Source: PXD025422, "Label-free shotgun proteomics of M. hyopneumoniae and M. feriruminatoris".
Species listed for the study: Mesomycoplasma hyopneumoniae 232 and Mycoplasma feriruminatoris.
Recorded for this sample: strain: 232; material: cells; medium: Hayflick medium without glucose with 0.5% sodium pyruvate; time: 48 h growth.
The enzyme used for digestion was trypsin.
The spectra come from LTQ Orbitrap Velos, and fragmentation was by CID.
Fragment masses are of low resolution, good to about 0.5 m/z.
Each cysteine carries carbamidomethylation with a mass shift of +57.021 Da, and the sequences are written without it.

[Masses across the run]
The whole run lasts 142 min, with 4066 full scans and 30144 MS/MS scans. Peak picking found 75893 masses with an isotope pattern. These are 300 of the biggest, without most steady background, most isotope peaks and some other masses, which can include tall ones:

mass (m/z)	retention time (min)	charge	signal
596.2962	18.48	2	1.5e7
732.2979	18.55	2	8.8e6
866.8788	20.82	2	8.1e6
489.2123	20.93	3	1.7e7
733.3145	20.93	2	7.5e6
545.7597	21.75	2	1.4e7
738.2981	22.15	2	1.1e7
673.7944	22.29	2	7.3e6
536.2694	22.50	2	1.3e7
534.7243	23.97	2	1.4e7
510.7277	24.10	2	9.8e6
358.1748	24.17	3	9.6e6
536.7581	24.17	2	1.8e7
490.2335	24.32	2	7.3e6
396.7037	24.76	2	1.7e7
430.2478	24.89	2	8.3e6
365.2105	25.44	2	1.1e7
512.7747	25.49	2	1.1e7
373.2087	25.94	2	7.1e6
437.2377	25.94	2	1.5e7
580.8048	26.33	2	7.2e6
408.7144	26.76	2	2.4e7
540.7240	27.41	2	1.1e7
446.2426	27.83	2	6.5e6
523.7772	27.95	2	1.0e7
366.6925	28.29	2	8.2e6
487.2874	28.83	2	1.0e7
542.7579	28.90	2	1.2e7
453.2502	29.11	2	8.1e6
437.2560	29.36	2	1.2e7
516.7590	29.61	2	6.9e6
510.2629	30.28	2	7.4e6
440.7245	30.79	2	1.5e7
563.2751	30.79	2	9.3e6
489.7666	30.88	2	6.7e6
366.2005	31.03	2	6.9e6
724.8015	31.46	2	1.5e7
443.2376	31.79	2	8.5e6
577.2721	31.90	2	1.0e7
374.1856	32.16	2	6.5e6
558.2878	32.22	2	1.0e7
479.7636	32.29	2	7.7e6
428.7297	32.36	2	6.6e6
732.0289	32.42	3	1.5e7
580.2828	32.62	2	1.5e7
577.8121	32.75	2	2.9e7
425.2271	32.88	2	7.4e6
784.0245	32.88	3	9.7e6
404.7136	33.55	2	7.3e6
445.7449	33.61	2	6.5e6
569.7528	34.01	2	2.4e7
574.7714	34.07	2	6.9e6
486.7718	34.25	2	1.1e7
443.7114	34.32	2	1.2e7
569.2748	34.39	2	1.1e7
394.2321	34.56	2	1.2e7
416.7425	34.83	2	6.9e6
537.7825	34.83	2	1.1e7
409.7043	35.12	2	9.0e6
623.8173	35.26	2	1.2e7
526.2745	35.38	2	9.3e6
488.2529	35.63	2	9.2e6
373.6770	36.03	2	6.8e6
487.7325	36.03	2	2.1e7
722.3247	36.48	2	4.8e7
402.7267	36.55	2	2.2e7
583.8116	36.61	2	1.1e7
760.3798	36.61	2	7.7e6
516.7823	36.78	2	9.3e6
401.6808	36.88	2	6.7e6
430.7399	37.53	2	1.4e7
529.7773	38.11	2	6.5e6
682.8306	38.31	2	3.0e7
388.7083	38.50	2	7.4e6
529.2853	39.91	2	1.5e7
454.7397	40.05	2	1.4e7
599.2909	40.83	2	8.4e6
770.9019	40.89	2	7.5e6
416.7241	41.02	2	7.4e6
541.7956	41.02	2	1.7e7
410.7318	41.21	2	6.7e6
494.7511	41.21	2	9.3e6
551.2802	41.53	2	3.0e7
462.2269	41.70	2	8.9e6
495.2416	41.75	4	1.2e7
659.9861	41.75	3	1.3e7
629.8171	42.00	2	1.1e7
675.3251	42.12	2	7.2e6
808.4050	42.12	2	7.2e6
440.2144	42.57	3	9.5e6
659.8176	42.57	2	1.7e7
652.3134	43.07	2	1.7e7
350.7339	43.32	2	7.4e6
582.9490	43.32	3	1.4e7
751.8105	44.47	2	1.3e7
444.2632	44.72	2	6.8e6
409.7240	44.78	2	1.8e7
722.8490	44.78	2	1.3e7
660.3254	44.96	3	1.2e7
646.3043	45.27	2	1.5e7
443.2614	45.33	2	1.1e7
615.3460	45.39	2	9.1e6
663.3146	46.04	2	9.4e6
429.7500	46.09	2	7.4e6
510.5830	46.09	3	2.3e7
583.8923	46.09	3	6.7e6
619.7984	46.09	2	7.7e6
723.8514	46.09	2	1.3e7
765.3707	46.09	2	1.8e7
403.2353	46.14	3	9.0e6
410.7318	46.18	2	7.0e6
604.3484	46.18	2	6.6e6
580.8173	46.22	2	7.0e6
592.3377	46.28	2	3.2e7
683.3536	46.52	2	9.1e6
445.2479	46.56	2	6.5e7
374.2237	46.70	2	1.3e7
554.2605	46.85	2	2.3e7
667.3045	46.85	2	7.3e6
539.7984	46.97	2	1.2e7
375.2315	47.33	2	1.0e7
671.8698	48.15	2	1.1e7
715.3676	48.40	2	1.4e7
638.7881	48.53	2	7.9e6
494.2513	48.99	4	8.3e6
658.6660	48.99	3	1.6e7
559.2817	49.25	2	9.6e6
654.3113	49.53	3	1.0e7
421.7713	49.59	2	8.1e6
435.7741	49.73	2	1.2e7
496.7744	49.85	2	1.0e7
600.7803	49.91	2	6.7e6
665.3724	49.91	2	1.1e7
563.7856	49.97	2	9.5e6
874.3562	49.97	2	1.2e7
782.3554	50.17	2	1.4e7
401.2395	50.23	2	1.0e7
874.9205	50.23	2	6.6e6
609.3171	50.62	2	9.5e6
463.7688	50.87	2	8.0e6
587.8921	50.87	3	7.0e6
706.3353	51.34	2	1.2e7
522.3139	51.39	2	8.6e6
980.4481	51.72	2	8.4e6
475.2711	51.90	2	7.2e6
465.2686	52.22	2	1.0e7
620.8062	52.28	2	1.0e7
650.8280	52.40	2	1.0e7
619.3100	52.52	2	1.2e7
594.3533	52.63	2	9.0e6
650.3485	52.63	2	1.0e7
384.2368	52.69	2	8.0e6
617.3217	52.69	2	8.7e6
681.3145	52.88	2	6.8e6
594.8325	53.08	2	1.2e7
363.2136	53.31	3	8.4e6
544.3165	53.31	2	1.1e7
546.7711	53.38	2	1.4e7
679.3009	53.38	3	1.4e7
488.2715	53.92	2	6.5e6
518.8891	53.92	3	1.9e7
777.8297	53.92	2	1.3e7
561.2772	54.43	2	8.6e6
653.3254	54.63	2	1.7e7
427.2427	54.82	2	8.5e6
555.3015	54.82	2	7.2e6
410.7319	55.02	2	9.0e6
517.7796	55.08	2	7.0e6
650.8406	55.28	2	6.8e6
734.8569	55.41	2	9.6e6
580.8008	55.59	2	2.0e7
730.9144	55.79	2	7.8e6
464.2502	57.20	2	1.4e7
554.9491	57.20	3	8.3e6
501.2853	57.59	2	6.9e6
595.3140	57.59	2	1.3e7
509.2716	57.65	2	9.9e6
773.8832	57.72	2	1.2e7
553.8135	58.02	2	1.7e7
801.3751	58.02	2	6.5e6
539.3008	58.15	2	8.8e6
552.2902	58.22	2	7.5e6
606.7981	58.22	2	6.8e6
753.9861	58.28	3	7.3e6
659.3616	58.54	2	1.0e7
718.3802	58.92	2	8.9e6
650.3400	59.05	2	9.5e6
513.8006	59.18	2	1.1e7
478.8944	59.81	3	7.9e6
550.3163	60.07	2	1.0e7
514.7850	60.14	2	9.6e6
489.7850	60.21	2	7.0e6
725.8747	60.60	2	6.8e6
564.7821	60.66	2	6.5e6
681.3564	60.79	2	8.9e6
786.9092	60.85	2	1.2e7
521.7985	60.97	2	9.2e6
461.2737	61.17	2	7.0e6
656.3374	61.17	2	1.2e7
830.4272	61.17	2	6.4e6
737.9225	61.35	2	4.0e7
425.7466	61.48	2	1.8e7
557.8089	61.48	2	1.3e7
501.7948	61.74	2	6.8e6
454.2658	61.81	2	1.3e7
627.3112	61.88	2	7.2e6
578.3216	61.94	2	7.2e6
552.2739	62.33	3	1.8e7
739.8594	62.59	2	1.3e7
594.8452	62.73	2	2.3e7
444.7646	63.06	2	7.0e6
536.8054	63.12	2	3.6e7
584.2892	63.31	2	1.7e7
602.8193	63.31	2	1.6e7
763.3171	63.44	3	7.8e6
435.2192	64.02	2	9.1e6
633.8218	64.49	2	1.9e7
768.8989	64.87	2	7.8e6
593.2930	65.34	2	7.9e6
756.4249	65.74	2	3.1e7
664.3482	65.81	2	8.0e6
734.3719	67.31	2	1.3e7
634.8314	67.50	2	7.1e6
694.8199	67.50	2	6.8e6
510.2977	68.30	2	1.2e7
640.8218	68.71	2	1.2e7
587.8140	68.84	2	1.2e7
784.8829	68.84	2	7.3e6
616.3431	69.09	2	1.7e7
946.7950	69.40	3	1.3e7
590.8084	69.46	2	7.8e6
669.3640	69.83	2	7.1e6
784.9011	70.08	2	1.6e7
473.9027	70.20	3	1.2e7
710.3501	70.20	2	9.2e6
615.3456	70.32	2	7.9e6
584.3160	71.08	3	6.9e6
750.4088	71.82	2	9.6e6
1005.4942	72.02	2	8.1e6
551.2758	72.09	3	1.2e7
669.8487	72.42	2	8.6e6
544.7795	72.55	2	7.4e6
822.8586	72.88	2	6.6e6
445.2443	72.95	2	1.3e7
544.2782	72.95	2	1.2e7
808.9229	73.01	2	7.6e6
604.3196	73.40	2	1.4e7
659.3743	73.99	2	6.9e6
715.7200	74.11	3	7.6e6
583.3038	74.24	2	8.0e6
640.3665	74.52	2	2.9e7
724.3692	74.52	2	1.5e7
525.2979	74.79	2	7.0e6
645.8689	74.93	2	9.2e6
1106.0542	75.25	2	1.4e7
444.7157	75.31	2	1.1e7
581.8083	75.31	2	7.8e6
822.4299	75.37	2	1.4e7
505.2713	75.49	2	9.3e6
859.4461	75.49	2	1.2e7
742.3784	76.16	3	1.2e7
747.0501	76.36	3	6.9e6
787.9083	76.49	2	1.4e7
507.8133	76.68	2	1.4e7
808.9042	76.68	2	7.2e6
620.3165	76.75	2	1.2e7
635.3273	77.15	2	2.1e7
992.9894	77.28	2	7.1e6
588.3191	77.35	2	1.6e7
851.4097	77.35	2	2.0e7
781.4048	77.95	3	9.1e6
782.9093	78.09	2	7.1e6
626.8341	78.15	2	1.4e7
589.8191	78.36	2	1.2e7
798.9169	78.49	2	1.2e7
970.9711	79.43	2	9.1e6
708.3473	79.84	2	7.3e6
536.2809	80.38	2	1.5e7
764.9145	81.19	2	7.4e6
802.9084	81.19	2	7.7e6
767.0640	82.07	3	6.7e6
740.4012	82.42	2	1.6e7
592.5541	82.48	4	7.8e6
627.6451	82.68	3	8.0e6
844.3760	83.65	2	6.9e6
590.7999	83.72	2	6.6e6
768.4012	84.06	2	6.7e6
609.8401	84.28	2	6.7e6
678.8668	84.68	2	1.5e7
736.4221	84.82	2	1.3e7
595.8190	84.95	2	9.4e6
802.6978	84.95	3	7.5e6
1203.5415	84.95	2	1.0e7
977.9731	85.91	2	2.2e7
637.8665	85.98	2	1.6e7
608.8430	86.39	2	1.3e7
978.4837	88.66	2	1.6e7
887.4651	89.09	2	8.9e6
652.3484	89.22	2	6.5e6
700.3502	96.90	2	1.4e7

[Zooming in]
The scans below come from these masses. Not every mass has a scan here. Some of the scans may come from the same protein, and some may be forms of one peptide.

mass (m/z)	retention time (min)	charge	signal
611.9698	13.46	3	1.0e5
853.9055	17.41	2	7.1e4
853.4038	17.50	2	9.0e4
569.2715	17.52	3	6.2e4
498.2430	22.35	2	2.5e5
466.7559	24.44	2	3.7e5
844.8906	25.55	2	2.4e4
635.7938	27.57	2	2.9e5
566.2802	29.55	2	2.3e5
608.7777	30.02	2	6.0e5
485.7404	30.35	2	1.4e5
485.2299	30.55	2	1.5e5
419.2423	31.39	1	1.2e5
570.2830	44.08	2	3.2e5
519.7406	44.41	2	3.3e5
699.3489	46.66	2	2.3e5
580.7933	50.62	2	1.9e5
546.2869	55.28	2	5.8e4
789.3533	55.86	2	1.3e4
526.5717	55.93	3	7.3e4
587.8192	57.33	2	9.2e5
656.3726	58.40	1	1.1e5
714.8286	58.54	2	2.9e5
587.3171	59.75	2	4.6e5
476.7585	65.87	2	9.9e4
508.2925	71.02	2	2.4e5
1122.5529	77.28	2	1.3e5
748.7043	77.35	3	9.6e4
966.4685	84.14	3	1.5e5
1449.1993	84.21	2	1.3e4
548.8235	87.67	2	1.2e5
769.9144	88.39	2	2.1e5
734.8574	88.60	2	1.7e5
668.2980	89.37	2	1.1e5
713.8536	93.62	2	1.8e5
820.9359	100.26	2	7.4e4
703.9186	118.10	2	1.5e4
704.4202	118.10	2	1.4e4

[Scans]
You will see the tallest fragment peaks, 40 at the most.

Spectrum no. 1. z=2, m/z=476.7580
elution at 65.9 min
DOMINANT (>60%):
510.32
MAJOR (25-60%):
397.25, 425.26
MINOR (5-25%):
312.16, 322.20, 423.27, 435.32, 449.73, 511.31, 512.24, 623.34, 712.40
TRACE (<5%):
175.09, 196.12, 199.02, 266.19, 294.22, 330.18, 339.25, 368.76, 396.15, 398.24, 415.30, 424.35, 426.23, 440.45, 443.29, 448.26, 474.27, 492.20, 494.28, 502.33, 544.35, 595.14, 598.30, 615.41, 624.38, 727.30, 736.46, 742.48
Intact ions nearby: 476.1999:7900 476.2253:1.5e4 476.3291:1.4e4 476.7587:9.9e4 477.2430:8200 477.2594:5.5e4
Fragment ions: y1 = 175.09, y2 = 322.20, y3 = 423.27, y4 = 510.32, y5 = 623.34, y6 = 736.46, y6++ = 368.76, b3 = 330.18, b4 = 443.29, y4-H2O = 492.20, b2-H2O = 199.02, b4-H2O = 425.26, a4 = 415.30, a5 = 502.33, y3 isotope = 424.35, b4-H2O isotope = 426.23, y4 isotope = 511.31, y5 isotope = 624.38
Rank 1: ESLISTFR (confidence 0.99)

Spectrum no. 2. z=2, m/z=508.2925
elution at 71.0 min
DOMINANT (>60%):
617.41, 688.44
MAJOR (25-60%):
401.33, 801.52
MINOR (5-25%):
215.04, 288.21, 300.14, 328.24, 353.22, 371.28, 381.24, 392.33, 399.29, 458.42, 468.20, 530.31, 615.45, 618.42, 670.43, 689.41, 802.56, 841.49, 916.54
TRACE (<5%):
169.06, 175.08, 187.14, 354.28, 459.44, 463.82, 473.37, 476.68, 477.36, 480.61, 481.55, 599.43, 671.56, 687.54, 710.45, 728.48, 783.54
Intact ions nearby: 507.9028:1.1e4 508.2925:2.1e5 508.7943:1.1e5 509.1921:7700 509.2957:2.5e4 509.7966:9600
Fragment ions: y1 = 175.08, y2 = 288.21, y3 = 401.33, y4 = 530.31, y5 = 617.41, y6 = 688.44, y7 = 801.52, y8 = 916.54, b2 = 215.04, b3 = 328.24, b4 = 399.29, b6 = 615.45, b7 = 728.48, b8 = 841.49, y5-H2O = 599.43, y6-H2O = 670.43, y7-H2O = 783.54, y7-H2O++ = 392.33, b4-H2O = 381.24, b5-H2O = 468.20, b7-H2O = 710.45, a2 = 187.14, a3 = 300.14, a4 = 371.28, y5 isotope = 618.42, y6-H2O isotope = 671.56, y6 isotope = 689.41, y7 isotope = 802.56
Rank 1: VDLASEIIR (confidence 0.99)

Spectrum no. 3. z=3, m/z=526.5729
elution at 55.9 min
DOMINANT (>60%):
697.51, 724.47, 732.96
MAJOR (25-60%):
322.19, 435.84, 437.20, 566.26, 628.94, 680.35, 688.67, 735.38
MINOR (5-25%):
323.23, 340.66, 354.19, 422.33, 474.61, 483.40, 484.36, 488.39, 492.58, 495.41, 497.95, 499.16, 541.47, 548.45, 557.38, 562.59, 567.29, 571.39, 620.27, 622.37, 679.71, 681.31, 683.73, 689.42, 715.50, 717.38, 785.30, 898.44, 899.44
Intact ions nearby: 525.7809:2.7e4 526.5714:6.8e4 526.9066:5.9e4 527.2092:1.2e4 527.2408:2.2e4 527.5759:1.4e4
Fragment ions: y2 = 322.19, y3 = 437.20, y4 = 566.26, y5 = 680.35, y5++ = 340.66, y6++ = 422.33, y10++ = 697.51, y11++ = 732.96, b6 = 735.38, b7 = 898.44, b9++ = 571.39, b10++ = 628.94, b6-H2O = 717.38, b8-H2O++ = 497.95, y4 isotope = 567.29, y5 isotope = 681.31
Rank 1: IAYHSYYNEDFR (confidence 0.99)

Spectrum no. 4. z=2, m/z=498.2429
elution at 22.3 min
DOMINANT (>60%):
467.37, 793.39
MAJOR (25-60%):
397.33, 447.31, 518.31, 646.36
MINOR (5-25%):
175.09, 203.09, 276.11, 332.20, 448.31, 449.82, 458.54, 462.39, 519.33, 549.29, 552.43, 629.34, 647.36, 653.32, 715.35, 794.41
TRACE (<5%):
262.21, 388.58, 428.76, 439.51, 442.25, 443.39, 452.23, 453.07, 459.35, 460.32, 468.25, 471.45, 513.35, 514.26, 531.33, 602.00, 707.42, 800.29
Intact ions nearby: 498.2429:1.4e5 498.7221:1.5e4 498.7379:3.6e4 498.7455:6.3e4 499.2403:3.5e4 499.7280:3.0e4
Fragment ions: y2 = 262.21, y4 = 447.31, y5 = 518.31, y6 = 646.36, y7 = 793.39, y7++ = 397.33, b2 = 203.09, b5 = 549.29, y6-NH3 = 629.34, b3-H2O = 332.20, b5-H2O = 531.33, a2 = 175.09, y4 isotope = 448.31, y5 isotope = 519.33, y6 isotope = 647.36, y7 isotope = 794.41
Rank 1: TTFQAGQDK (confidence 0.99)

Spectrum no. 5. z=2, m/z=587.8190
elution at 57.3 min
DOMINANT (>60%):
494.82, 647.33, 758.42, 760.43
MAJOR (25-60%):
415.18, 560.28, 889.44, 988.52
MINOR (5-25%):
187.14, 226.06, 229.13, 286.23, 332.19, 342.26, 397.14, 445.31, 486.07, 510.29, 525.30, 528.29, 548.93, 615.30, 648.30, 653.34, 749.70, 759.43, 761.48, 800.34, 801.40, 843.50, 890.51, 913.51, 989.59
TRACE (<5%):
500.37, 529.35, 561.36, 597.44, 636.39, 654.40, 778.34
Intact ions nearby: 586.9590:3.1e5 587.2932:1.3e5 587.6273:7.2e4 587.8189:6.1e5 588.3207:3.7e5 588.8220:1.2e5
Fragment ions: y3 = 332.19, y4 = 445.31, y5 = 560.28, y6 = 647.33, y7 = 760.43, y8 = 889.44, y9 = 988.52, y9++ = 494.82, b2 = 187.14, b3 = 286.23, b4 = 415.18, b5 = 528.29, b6 = 615.30, b8 = 843.50, b4-H2O = 397.14, b5-H2O = 510.29, b6-H2O = 597.44, a5 = 500.37, b5 isotope = 529.35, y5 isotope = 561.36, y6 isotope = 648.30, y7 isotope = 761.48, y8 isotope = 890.51, y9 isotope = 989.59
Rank 1: SVVEISDLNAK (confidence 0.99)

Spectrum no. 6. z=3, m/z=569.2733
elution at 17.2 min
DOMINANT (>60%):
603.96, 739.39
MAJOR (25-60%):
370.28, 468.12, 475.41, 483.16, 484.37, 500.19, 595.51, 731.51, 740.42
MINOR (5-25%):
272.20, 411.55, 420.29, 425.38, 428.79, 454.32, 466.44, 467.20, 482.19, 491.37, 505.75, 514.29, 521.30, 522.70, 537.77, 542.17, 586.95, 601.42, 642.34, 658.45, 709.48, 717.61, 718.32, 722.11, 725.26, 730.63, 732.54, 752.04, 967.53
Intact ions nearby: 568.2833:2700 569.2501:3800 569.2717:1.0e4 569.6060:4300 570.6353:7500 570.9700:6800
Fragment ions: y2 = 272.20, y4 = 514.29, y5 = 642.34, y6 = 739.39, y6++ = 370.28, y8++ = 491.37, y10++ = 603.96, b4 = 500.19, b7++ = 420.29, b8 = 967.53, b8++ = 484.37, b12++ = 718.32, b4-H2O = 482.19, b4-NH3 = 483.16, b8-H2O++ = 475.41, b6 or y12++ = 725.26, y6 isotope = 740.42
Rank 1: QENQPQNQPQNQPR (confidence 0.90)

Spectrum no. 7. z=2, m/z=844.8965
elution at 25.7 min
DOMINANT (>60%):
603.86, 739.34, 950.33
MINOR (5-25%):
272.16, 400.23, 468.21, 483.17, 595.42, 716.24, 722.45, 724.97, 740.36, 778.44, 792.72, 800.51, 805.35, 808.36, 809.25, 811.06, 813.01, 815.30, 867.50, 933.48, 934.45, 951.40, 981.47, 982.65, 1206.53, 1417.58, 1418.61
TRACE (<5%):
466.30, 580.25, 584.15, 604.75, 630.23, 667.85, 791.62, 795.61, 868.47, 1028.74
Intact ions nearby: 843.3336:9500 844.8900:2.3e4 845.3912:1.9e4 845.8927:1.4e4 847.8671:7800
Relative to scan 6, this peptide measures about 17.02 Da lighter. Recurring here: that scan's y2, y6 and y10++. Shifted by that mass: that scan's b4 to 483.17, b8 to 950.33.
Fragment ions: y2 = 272.16, y3 = 400.23, y6 = 739.34, y7 = 867.50, y8 = 981.47, y10 = 1206.53, y10++ = 603.86, y11++ = 667.85, y12++ = 724.97, b4 = 483.17, b5 = 580.25, b8 = 950.33, b12 = 1417.58, y6-NH3 = 722.45, b7-NH3 = 805.35, b8-NH3 = 933.48, y6 isotope = 740.36, y7 isotope = 868.47, b8-NH3 isotope = 934.45, b8 isotope = 951.40, y8 isotope = 982.65, b12 isotope = 1418.61
Rank 1: [Gln->pyro-Glu]-QENQPQNQPQNQPR (confidence 0.90)

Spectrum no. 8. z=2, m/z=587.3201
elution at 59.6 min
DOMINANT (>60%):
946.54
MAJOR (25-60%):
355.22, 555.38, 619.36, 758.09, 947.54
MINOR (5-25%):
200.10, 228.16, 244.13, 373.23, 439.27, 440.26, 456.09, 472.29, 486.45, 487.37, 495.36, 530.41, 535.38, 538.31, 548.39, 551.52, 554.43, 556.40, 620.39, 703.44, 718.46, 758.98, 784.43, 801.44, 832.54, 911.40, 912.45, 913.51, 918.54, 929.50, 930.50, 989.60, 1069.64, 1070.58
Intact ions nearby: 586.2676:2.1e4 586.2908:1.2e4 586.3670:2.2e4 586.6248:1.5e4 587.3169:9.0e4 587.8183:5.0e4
Fragment ions: y2 = 244.13, y3 = 373.23, y4 = 472.29, y5 = 619.36, y6 = 718.46, y7 = 832.54, y8 = 946.54, y9++ = 530.41, b2 = 228.16, b5 = 555.38, b7 = 801.44, b8 = 930.50, y3-H2O = 355.22, y8-NH3 = 929.50, b4-NH3 = 439.27, b5-NH3 = 538.31, b7-NH3 = 784.43, b8-NH3 = 913.51, a2 = 200.10, b5 isotope = 556.40, y5 isotope = 620.39, y8 isotope = 947.54
Rank 1: NINNVFVEPK (confidence 0.90)

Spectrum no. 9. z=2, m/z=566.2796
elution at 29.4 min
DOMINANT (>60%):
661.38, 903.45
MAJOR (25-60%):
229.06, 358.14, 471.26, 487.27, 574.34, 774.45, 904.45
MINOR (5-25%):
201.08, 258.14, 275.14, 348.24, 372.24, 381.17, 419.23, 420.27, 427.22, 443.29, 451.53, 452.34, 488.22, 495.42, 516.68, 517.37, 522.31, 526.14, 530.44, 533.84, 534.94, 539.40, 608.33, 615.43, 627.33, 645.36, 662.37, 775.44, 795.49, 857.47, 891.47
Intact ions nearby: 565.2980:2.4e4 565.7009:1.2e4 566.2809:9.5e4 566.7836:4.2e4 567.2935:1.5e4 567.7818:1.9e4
Fragment ions: y2 = 275.14, y4 = 487.27, y5 = 574.34, y6 = 661.38, y7 = 774.45, y8 = 903.45, y9++ = 516.68, b2 = 229.06, b3 = 358.14, b4 = 471.26, b6 = 645.36, b8 = 857.47, y2-NH3 = 258.14, y3-H2O = 372.24, b6-H2O = 627.33, a2 = 201.08, a4 = 443.29, y4 isotope = 488.22, y6 isotope = 662.37, y7 isotope = 775.44, y8 isotope = 904.45
Rank 1: VEELSSPDQK (confidence 0.99)

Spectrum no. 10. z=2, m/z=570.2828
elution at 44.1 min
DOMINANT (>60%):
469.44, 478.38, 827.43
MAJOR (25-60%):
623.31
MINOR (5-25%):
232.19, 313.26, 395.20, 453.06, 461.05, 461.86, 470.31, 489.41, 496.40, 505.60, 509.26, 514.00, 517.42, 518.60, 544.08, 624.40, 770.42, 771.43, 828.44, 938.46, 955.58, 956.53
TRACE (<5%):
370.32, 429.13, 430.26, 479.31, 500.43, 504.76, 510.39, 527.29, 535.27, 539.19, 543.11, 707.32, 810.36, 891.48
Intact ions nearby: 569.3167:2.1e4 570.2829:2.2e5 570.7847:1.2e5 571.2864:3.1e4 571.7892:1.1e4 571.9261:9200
Fragment ions: y2 = 232.19, y3 = 395.20, y4 = 509.26, y5 = 623.31, y6 = 770.42, y7 = 827.43, y8 = 955.58, y8++ = 478.38, y9++ = 514.00, b3 = 313.26, b4 = 370.32, b5 = 517.42, y7-NH3 = 810.36, y8-NH3 = 938.46, b5-NH3 = 500.43, b8-NH3 = 891.48, a5 = 489.41, y4 isotope = 510.39, y5 isotope = 624.40, y6 isotope = 771.43, y7 isotope = 828.44, y8 isotope = 956.53
Rank 1: LAQGFNNYGR (confidence 0.99)

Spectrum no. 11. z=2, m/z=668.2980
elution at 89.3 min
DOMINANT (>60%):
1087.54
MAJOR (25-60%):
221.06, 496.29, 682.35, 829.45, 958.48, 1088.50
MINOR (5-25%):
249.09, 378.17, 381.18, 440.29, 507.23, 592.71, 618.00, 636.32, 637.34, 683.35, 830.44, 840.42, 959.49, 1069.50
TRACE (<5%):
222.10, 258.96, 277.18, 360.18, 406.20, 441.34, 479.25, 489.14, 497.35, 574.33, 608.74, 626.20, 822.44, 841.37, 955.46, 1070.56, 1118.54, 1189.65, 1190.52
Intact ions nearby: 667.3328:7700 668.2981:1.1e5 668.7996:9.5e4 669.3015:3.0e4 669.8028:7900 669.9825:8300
Fragment ions: y3 = 381.18, y4 = 496.29, y5 = 682.35, y6 = 829.45, y7 = 958.48, y8 = 1087.54, y9++ = 618.00, b2 = 249.09, b3 = 378.17, b4 = 507.23, b6 = 840.42, b7 = 955.46, b8 = 1118.54, b9 = 1189.65, y6-H2O++ = 406.20, y8-H2O = 1069.50, b3-H2O = 360.18, b4-H2O = 489.14, b5-H2O = 636.32, b6-H2O = 822.44, a2 = 221.06, y4 isotope = 497.35, y5 isotope = 683.35, y6 isotope = 830.44, b6 isotope = 841.37, y7 isotope = 959.49, y8 isotope = 1088.50, b9 isotope = 1190.52
Rank 1: TFEEFWDYAK (confidence 0.99)

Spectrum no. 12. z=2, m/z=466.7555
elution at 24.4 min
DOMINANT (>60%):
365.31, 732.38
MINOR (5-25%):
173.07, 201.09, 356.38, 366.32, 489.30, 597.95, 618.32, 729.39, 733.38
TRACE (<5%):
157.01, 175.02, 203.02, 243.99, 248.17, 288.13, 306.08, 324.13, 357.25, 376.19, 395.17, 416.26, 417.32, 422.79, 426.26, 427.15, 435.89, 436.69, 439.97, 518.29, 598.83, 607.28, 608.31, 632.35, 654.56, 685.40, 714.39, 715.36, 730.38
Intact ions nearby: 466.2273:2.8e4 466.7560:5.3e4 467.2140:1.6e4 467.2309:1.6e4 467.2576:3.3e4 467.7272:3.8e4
Fragment ions: y3 = 376.19, y4 = 489.30, y5 = 618.32, y6 = 732.38, b2 = 201.09, y6-H2O = 714.39, y6-NH3 = 715.36, a2 = 173.07, y6 isotope = 733.38
Rank 1: TVNELQTK (confidence 0.99)

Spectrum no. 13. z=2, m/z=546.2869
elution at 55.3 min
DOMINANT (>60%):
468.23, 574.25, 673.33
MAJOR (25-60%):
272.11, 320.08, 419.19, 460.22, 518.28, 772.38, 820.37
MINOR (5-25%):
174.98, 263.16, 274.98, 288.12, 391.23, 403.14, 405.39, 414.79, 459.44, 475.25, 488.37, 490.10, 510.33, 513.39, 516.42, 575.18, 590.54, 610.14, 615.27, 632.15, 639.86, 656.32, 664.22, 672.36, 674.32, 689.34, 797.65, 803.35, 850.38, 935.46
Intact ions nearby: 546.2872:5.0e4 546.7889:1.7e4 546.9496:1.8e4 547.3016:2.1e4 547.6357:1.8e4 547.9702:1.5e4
Fragment ions: y1 = 174.98, y2 = 272.11, y3 = 403.14, y4 = 460.22, y5 = 574.25, y5++ = 288.12, y6 = 673.33, y7 = 772.38, y8 = 935.46, y8++ = 468.23, b3 = 320.08, b4 = 419.19, b5 = 518.28, b7 = 689.34, b8 = 820.37, y6-NH3 = 656.32, b6-NH3 = 615.27, b7-NH3 = 672.36, b8-NH3 = 803.35, a4 = 391.23, y5 isotope = 575.18, y6 isotope = 674.32
Rank 1: GVYVVNGMPR (confidence 0.99)

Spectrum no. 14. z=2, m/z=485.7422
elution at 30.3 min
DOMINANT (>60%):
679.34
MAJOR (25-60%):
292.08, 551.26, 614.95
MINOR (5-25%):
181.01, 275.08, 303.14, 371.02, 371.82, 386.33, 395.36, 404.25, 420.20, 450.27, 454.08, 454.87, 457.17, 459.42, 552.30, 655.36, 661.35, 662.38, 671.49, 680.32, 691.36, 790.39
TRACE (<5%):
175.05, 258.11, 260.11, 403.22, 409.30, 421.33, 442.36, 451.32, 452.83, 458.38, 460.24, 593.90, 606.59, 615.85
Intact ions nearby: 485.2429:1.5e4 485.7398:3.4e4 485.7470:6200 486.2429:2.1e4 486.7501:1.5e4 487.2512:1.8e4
Fragment ions: y1 = 175.05, y2 = 303.14, y3 = 450.27, y4 = 551.26, y5 = 679.34, y6++ = 404.25, b2 = 292.08, b3 = 420.20, y5-H2O = 661.35, y6-NH3 = 790.39, y6-H2O++ = 395.36, b2-NH3 = 275.08, b3-NH3 = 403.22, b3 isotope = 421.33, y3 isotope = 451.32, y4 isotope = 552.30, y5 isotope = 680.32
Rank 1: YQQTFQR (confidence 0.99)

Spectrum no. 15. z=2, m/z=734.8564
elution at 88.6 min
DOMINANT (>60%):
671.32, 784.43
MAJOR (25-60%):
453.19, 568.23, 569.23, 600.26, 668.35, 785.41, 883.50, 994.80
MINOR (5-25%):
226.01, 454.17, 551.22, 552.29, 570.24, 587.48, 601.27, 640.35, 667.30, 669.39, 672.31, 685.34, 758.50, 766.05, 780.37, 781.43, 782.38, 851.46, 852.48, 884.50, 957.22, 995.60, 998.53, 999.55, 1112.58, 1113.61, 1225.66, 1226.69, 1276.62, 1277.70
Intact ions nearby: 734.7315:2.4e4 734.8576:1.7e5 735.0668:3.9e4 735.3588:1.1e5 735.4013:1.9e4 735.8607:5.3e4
Fragment ions: y3 = 453.19, y4 = 600.26, y5 = 671.32, y6 = 784.43, y7 = 883.50, y8 = 998.53, y9 = 1112.58, y10 = 1225.66, b6 = 685.34, b2-H2O = 226.01, b5-H2O = 568.23, b5-NH3 = 569.23, b6-H2O = 667.30, b6-NH3 = 668.35, b7-H2O = 780.37, b7-NH3 = 781.43, b8-H2O = 851.46, b8-NH3 = 852.48, b11-H2O = 1276.62, b5-NH3 isotope = 570.24, y4 isotope = 601.27, b6-NH3 isotope = 669.39, y5 isotope = 672.31, b7-NH3 isotope = 782.38, y6 isotope = 785.41, y7 isotope = 884.50, y9 isotope = 1113.61, y10 isotope = 1226.69
Rank 1: QDINDVLAFYDR (confidence 0.99)

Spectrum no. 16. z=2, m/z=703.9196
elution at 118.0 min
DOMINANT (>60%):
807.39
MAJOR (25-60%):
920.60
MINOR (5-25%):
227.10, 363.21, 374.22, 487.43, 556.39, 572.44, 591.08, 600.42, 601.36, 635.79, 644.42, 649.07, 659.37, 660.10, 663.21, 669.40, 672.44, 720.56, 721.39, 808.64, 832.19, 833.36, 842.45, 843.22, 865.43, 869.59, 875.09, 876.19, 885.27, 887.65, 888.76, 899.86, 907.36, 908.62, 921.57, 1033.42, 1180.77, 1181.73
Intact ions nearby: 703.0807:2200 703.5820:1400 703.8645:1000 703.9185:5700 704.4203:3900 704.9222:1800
Fragment ions: y3 = 363.21, y6 = 720.56, y7 = 807.39, y8 = 920.60, y9 = 1033.42, y10 = 1180.77, y10++ = 591.08, b2 = 227.10, b3 = 374.22, b4 = 487.43, b5 = 600.42, b6-H2O = 669.40, a5 = 572.44, a8 = 869.59, b5 isotope = 601.36, y8 isotope = 921.57, y10 isotope = 1181.73
Rank 1: LIFLLSPLFTDK (confidence 0.95)

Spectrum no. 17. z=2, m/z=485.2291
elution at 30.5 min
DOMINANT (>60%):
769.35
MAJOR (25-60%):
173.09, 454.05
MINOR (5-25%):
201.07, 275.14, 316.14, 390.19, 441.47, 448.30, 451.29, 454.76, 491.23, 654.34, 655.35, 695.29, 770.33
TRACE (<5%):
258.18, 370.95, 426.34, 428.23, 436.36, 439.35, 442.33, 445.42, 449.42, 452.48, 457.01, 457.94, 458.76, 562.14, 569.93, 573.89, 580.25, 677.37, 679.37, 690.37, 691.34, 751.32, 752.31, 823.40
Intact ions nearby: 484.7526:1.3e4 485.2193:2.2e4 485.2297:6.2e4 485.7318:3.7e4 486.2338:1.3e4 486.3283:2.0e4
Fragment ions: y2 = 275.14, y3 = 390.19, y4 = 491.23, y5 = 654.34, y6 = 769.35, b2 = 201.07, b3 = 316.14, b5 = 580.25, b6 = 695.29, b7 = 823.40, y2-NH3 = 258.18, y6-H2O = 751.32, b6-H2O = 677.37, a2 = 173.09, y5 isotope = 655.35, y6 isotope = 770.33
Rank 1: SLDYTDQK (confidence 0.99)

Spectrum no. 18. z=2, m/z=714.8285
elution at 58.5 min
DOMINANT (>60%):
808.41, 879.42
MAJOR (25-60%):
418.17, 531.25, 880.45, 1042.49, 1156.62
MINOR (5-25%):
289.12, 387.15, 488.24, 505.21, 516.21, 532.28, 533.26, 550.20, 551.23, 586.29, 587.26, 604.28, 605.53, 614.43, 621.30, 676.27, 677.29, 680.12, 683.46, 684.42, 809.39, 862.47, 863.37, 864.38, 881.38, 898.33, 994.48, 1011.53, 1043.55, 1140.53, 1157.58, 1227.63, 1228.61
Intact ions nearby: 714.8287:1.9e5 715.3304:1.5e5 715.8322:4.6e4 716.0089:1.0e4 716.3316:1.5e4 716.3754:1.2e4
Fragment ions: y2 = 289.12, y3 = 418.17, y4 = 531.25, y6 = 808.41, y7 = 879.42, y8 = 1042.49, y9 = 1156.62, y10 = 1227.63, y10++ = 614.43, b4 = 387.15, b5 = 550.20, b6 = 621.30, b8 = 898.33, b9 = 1011.53, b10 = 1140.53, y5-H2O = 676.27, y5-NH3 = 677.29, y7-NH3 = 862.47, b5-NH3 = 533.26, b6-NH3 = 604.28, b9-NH3 = 994.48, b5 isotope = 551.23, y6 isotope = 809.39, y7 isotope = 880.45, y8 isotope = 1043.55, y9 isotope = 1157.58, y10 isotope = 1228.61
Rank 1: NSANYANYLENR (confidence 0.99)

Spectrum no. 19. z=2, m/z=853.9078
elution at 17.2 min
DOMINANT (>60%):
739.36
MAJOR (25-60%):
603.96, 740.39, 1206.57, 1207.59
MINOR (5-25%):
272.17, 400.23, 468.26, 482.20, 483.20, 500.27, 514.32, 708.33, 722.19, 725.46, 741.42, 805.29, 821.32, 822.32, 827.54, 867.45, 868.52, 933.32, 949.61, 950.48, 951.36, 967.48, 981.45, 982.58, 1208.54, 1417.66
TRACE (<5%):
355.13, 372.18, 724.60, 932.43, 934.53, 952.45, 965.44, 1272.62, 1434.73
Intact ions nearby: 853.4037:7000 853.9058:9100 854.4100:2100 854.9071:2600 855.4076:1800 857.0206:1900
Fragment ions: y2 = 272.17, y3 = 400.23, y4 = 514.32, y6 = 739.36, y7 = 867.45, y8 = 981.45, y10 = 1206.57, y10++ = 603.96, b3 = 372.18, b4 = 500.27, b6 = 725.46, b8 = 967.48, b12 = 1434.73, b3-NH3 = 355.13, b4-H2O = 482.20, b4-NH3 = 483.20, b6-NH3 = 708.33, b7-H2O = 821.32, b7-NH3 = 822.32, b8-NH3 = 950.48, b12-NH3 = 1417.66, y6 isotope = 740.39, b8-NH3 isotope = 951.36, y10 isotope = 1207.59
Rank 1: QENQPQNQPQNQPR selected as M+1 (confidence 0.99)

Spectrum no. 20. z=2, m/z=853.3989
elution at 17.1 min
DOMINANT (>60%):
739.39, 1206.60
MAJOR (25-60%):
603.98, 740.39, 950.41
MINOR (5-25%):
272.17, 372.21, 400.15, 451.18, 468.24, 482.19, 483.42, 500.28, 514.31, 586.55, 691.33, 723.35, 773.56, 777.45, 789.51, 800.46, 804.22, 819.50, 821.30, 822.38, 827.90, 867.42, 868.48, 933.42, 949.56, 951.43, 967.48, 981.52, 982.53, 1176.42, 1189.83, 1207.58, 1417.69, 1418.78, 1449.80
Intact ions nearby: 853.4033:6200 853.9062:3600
The same neutral mass as scan 6, at another charge and at about the same time. The peaks in common include that scan's b4, b8, y2, y4, y6 and y10++.
Fragment ions: y2 = 272.17, y3 = 400.15, y4 = 514.31, y6 = 739.39, y7 = 867.42, y8 = 981.52, y10 = 1206.60, y10++ = 603.98, y13++ = 789.51, b3 = 372.21, b4 = 500.28, b8 = 967.48, b4-H2O = 482.19, b7-H2O = 821.30, b7-NH3 = 822.38, b8-H2O = 949.56, b8-NH3 = 950.41, b12-NH3 = 1417.69, y6 isotope = 740.39, y7 isotope = 868.48, b8-NH3 isotope = 951.43, y8 isotope = 982.53, y10 isotope = 1207.58, b12-NH3 isotope = 1418.78
Rank 1: QENQPQNQPQNQPR (confidence 0.90)

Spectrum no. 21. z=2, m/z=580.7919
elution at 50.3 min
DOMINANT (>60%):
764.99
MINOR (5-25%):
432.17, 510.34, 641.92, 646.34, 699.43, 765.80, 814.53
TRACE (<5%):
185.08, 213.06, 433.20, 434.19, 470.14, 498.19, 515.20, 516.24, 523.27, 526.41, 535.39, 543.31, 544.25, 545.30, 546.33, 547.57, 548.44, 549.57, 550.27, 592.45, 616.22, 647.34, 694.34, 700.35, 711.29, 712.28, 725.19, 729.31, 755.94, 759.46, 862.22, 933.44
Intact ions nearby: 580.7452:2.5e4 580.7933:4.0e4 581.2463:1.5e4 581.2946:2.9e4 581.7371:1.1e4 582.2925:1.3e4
Fragment ions: y4 = 432.17, y5 = 545.30, y6 = 646.34, b5 = 515.20, b6 = 616.22, b7 = 729.31, b7-H2O = 711.29, y4 isotope = 433.20, b5 isotope = 516.24, y5 isotope = 546.33, y6 isotope = 647.34
Rank 1: DGDNLTLPSTK (confidence 0.90)

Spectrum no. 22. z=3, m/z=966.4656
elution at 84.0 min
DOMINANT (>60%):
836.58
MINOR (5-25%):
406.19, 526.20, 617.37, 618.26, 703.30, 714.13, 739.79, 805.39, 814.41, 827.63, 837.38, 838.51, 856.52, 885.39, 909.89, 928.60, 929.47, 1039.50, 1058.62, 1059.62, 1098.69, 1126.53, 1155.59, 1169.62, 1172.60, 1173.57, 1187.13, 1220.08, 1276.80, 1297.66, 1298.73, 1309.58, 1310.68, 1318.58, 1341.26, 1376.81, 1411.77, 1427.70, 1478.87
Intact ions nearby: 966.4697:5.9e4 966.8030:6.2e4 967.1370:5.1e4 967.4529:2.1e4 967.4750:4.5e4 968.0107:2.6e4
Fragment ions: y6 = 703.30, y9 = 1058.62, y10 = 1172.60, b5 = 526.20, b8 = 885.39, b11 = 1169.62, b12 = 1297.66, b13++ = 714.13, b10-NH3 = 1039.50, y10 isotope = 1173.57
Rank 1: LSNPNPFDGNIQEAEVNLNQNEIEAK (confidence 0.90)

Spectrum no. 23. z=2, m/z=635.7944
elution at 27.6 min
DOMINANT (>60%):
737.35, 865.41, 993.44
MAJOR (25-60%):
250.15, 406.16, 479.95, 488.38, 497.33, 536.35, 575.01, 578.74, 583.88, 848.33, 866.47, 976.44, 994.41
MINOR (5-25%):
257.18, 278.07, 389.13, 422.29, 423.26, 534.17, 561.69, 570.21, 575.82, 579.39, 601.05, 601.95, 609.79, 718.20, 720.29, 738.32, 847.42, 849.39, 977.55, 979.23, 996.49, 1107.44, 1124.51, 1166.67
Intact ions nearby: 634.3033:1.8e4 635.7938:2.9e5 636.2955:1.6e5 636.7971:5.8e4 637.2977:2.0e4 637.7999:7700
Fragment ions: y3 = 422.29, y4 = 536.35, y6 = 737.35, y7 = 865.41, y8 = 993.44, y8++ = 497.33, y9++ = 578.74, b2 = 278.07, b3 = 406.16, b4 = 534.17, b8 = 996.49, b9 = 1124.51, y2-H2O = 257.18, y6-NH3 = 720.29, y7-H2O = 847.42, y7-NH3 = 848.33, y8-NH3 = 976.44, y8-H2O++ = 488.38, b3-NH3 = 389.13, b6-NH3 = 718.20, b9-NH3 = 1107.44, a2 = 250.15, y3 isotope = 423.26, y6 isotope = 738.32, y7 isotope = 866.47, y8-NH3 isotope = 977.55, y8 isotope = 994.41
Rank 1: NYQQNSNFQK (confidence 0.99)

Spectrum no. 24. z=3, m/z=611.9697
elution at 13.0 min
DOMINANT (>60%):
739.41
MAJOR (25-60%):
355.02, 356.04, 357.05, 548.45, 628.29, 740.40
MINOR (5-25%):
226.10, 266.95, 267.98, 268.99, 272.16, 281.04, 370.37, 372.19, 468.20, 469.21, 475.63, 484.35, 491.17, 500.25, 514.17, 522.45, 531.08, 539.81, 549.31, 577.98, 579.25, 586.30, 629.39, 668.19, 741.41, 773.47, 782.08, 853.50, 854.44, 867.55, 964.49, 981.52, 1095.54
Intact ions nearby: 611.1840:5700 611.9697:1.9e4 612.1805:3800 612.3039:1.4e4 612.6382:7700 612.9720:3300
Relative to scan 6, the neutral mass is about 128.09 Da heavier. Recurring here: that scan's y2, y4, y6, y6++ and y8++. Moved by the same mass, divided by the ion's charge: that scan's b4 to 628.29 (b5 here), b7++ to 484.35 (b8++ here), b8 to 1095.54 (b9 here), b8++ to 548.45 (b9++ here), b12++ to 782.08 (b13++ here).
Fragment ions: y2 = 272.16, y4 = 514.17, y6 = 739.41, y6++ = 370.37, y7 = 867.55, y8 = 981.52, y8++ = 491.17, b4 = 500.25, b5 = 628.29, b8++ = 484.35, b9 = 1095.54, b9++ = 548.45, b13++ = 782.08, y8-NH3 = 964.49, b7 or y14++ = 853.50, b5 isotope = 629.39, y6 isotope = 740.40
Rank 1: KQENQPQNQPQNQPR (confidence 0.99)

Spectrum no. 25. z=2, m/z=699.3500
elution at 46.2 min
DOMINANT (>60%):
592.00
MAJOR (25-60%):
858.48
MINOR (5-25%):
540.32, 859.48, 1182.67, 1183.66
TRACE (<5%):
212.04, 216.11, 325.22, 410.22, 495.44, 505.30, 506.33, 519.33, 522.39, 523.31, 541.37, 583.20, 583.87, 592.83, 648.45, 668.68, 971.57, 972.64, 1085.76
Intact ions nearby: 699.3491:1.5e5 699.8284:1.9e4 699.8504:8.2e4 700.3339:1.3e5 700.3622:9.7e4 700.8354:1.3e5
Fragment ions: y4 = 519.33, y5 = 648.45, y7 = 858.48, y8 = 971.57, y10 = 1182.67, y10++ = 592.00, b5 = 540.32, b4-NH3 = 410.22, b5-NH3 = 523.31, b5 isotope = 541.37, y7 isotope = 859.48, y8 isotope = 972.64, y10 isotope = 1183.66
Rank 1: TNPNLPIEEQDK (confidence 0.99)

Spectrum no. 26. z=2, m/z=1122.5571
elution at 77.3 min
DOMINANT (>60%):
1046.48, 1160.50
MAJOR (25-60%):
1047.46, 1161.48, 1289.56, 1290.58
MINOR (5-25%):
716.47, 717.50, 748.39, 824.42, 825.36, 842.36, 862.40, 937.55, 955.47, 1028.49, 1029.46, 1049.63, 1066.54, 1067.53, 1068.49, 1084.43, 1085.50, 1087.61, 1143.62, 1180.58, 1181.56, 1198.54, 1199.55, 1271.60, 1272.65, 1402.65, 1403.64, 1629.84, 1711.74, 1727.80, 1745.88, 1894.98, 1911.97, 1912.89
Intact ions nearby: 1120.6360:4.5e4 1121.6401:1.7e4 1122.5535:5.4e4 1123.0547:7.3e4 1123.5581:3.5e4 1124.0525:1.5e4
Fragment ions: y7 = 748.39, y8 = 862.40, y10 = 1046.48, y11 = 1160.50, y12 = 1289.56, y13 = 1402.65, y15 = 1629.84, b8 = 842.36, b9 = 955.47, b10 = 1084.43, b11 = 1198.54, b16 = 1711.74, b18 = 1911.97, y10-H2O = 1028.49, y11-NH3 = 1143.62, y12-H2O = 1271.60, y16-NH3 = 1727.80, b8-H2O = 824.42, b8-NH3 = 825.36, b9-H2O = 937.55, b10-H2O = 1066.54, b11-H2O = 1180.58, b11-NH3 = 1181.56, b18-NH3 = 1894.98, y10 isotope = 1047.46, b10 isotope = 1085.50, y11 isotope = 1161.48, b11 isotope = 1199.55, y12-H2O isotope = 1272.65, y12 isotope = 1290.58, y13 isotope = 1403.64, b18 isotope = 1912.89
Rank 1: DTIAVDNLIENPSNNTSLGEK (confidence 0.90)

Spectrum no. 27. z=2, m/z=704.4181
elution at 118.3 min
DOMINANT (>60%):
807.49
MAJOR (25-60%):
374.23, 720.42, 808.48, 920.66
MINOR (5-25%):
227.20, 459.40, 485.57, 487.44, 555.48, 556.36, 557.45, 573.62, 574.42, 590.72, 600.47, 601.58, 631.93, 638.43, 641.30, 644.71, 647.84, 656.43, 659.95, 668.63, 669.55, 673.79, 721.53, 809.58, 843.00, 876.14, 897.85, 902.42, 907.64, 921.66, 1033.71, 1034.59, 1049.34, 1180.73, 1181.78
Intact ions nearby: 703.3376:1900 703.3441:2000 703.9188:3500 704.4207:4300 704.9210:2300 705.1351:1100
Fragment ions: y6 = 720.42, y7 = 807.49, y8 = 920.66, y9 = 1033.71, y10 = 1180.73, b2 = 227.20, b3 = 374.23, b4 = 487.44, b5 = 600.47, y8-H2O = 902.42, b6-H2O = 669.55, a4 = 459.40, y6 isotope = 721.53, y7 isotope = 808.48, y8 isotope = 921.66, y9 isotope = 1034.59
Rank 1: LIFLLSPLFTDK selected as M+1 (confidence 0.99)

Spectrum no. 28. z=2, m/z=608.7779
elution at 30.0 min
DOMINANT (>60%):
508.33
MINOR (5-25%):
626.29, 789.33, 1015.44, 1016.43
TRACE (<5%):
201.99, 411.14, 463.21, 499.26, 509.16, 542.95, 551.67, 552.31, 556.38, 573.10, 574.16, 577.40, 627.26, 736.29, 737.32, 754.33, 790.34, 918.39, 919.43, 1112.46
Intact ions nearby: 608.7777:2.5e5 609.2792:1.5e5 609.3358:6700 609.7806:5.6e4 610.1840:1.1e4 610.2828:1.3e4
Fragment ions: y4 = 463.21, y5 = 626.29, y6 = 789.33, y7 = 918.39, y8 = 1015.44, y8++ = 508.33, y9++ = 551.67, b6 = 754.33, y8-H2O++ = 499.26, y9-H2O++ = 542.95, b4-NH3 = 411.14, b5-NH3 = 574.16, b6-H2O = 736.29, y5 isotope = 627.26, y6 isotope = 790.34, y7 isotope = 919.43, y8 isotope = 1016.43
Rank 1: NSPEYYSQTK (confidence 0.99)

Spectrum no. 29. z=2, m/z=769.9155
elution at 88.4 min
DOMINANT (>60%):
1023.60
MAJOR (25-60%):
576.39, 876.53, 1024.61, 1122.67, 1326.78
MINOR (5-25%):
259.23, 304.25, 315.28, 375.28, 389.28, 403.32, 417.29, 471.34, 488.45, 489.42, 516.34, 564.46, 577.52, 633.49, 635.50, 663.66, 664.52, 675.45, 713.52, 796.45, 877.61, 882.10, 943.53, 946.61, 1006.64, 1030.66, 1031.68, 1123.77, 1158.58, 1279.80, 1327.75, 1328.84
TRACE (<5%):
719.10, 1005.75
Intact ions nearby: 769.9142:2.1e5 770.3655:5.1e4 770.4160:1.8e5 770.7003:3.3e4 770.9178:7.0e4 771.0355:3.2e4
Fragment ions: y3 = 375.28, y4 = 489.42, y5 = 576.39, y6 = 675.45, y8 = 876.53, y9 = 1023.60, y10 = 1122.67, y12 = 1326.78, y13++ = 713.52, b4 = 417.29, b5 = 516.34, b12 = 1279.80, y4-H2O = 471.34, y9-NH3 = 1006.64, b9-NH3 = 946.61, a4 = 389.28, a5 = 488.45, b6 or y12++ = 663.66, y5 isotope = 577.52, y8 isotope = 877.61, y9 isotope = 1024.61, y10 isotope = 1123.77, y12 isotope = 1327.75
Rank 1: LVGFVFNSVSNDIK (confidence 0.99)

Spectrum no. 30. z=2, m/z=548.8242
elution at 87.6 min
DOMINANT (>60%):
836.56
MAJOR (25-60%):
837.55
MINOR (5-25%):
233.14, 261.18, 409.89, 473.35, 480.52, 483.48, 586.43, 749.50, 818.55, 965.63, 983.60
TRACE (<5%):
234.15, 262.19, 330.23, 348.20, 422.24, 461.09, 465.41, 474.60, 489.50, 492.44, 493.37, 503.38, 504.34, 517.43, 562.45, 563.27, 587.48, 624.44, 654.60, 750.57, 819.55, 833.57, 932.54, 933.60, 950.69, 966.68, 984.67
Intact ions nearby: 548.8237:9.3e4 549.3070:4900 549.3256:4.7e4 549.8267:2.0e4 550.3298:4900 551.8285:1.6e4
Fragment ions: y4 = 473.35, y5 = 586.43, y6 = 749.50, y7 = 836.56, y8 = 983.60, y8++ = 492.44, b2 = 261.18, b3 = 348.20, y7-H2O = 818.55, y7-H2O++ = 409.89, y8-H2O = 965.63, y8-H2O++ = 483.48, b3-H2O = 330.23, b4-H2O = 493.37, b8-H2O = 932.54, b8-NH3 = 933.60, a2 = 233.14, y5 isotope = 587.48, y6 isotope = 750.57, y7 isotope = 837.55, y8-H2O isotope = 966.68, y8 isotope = 984.67
Rank 1: IFSYLNLVK (confidence 0.99)

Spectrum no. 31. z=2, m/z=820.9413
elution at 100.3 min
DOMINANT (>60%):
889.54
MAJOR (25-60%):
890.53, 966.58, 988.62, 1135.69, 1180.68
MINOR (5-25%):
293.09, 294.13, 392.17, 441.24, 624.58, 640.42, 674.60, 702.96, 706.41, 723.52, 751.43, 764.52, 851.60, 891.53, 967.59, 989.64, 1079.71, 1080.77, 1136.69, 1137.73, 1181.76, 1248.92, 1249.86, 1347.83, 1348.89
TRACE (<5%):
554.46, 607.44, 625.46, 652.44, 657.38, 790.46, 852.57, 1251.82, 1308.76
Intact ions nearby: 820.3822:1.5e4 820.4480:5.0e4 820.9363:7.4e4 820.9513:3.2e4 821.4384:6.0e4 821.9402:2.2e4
Fragment ions: y3 = 441.24, y4 = 554.46, y6 = 764.52, y7 = 851.60, y8 = 966.58, y9 = 1079.71, y10 = 1180.68, y11 = 1251.82, y12 = 1308.76, b8 = 790.46, b13 = 1347.83, y13-H2O++ = 702.96, b7-H2O = 657.38, y7 isotope = 852.57, y8 isotope = 967.59, y9 isotope = 1080.77, y10 isotope = 1181.76, b13 isotope = 1348.89
Rank 1: FANGATIDSPILFFK (confidence 0.99)

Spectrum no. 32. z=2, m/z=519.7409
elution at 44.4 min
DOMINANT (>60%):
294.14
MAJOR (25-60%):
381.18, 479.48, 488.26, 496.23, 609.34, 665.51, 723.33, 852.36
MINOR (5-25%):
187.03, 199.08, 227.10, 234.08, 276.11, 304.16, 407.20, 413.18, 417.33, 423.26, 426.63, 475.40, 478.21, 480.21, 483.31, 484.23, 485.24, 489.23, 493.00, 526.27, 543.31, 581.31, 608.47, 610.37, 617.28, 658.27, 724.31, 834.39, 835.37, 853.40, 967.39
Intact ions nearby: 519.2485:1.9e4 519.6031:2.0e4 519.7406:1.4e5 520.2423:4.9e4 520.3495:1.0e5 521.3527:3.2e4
Fragment ions: y2 = 234.08, y3 = 381.18, y4 = 496.23, y5 = 609.34, y6 = 723.33, y7 = 852.36, y7++ = 426.63, y8 = 967.39, y8++ = 484.23, b2 = 187.03, b5 = 543.31, b6 = 658.27, y4-H2O = 478.21, y7-H2O = 834.39, y7-NH3 = 835.37, b4-NH3 = 413.18, b5-NH3 = 526.27, y5 isotope = 610.37, y6 isotope = 724.31, y7 isotope = 853.40
Rank 1: ADENLDFSK (confidence 0.99)

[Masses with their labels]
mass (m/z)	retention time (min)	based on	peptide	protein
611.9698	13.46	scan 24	KQENQPQNQPQNQPR	mhp445
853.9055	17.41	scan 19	QENQPQNQPQNQPR selected as M+1	mhp445
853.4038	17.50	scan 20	QENQPQNQPQNQPR	mhp445
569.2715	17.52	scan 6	QENQPQNQPQNQPR	mhp445
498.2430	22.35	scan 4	TTFQAGQDK	mhp404
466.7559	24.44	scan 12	TVNELQTK	mhp445
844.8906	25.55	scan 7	[Gln->pyro-Glu]-QENQPQNQPQNQPR	mhp445
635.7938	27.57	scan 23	NYQQNSNFQK	mhp404
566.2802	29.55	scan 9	VEELSSPDQK	mhp445
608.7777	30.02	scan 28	NSPEYYSQTK	mhp404
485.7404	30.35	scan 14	YQQTFQR	mhp445
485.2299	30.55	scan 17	SLDYTDQK	mhp445
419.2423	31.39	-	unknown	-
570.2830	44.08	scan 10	LAQGFNNYGR	mhp445
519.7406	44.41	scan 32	ADENLDFSK	mhp445
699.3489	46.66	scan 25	TNPNLPIEEQDK	mhp404
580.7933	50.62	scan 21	DGDNLTLPSTK	mhp445
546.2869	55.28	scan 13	GVYVVNGMPR	mhp445
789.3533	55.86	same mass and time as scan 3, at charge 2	IAYHSYYNEDFR	mhp445
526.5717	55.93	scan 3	IAYHSYYNEDFR	mhp445
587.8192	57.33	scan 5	SVVEISDLNAK	mhp404
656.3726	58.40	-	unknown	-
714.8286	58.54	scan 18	NSANYANYLENR	mhp404
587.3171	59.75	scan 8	NINNVFVEPK	mhp404
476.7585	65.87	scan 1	ESLISTFR	mhp445
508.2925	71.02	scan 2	VDLASEIIR	mhp445
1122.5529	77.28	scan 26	DTIAVDNLIENPSNNTSLGEK	mhp445
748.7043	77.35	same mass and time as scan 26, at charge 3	DTIAVDNLIENPSNNTSLGEK	mhp445
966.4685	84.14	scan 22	LSNPNPFDGNIQEAEVNLNQNEIEAK	mhp404
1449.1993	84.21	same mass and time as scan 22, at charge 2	LSNPNPFDGNIQEAEVNLNQNEIEAK	mhp404
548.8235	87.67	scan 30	IFSYLNLVK	mhp404
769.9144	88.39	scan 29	LVGFVFNSVSNDIK	mhp404
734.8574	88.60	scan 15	QDINDVLAFYDR	mhp445
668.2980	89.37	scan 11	TFEEFWDYAK	mhp445
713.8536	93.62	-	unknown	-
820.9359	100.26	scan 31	FANGATIDSPILFFK	mhp445
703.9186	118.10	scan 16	LIFLLSPLFTDK	mhp404
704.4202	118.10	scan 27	LIFLLSPLFTDK selected as M+1	mhp404

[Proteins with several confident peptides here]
- Scans 1, 2, 3, 6, 7, 9, 10, 11, 12, 13, 14, 15, 17, 19, 20, 21, 24, 26, 31 and 32: 17 peptides of Uncharacterized protein (mhp445, Q600L0, Mesomycoplasma hyopneumoniae). These scans cover residues 32-46, 48-58, 69-77, 118-138, 176-185, 251-262, 275-289, 365-372, 407-416, 430-441, 444-466, 471-480, 519-528 and 587-595 of its 613 residues.
- Scans 4, 5, 8, 16, 18, 22, 23, 25, 27, 28, 29 and 30: 11 peptides of Transmembrane protein (mhp404, Q600Q1, Mesomycoplasma hyopneumoniae). These scans cover residues 47-56, 65-121, 125-134, 164-174, 306-317, 377-385 and 431-456 of its 459 residues.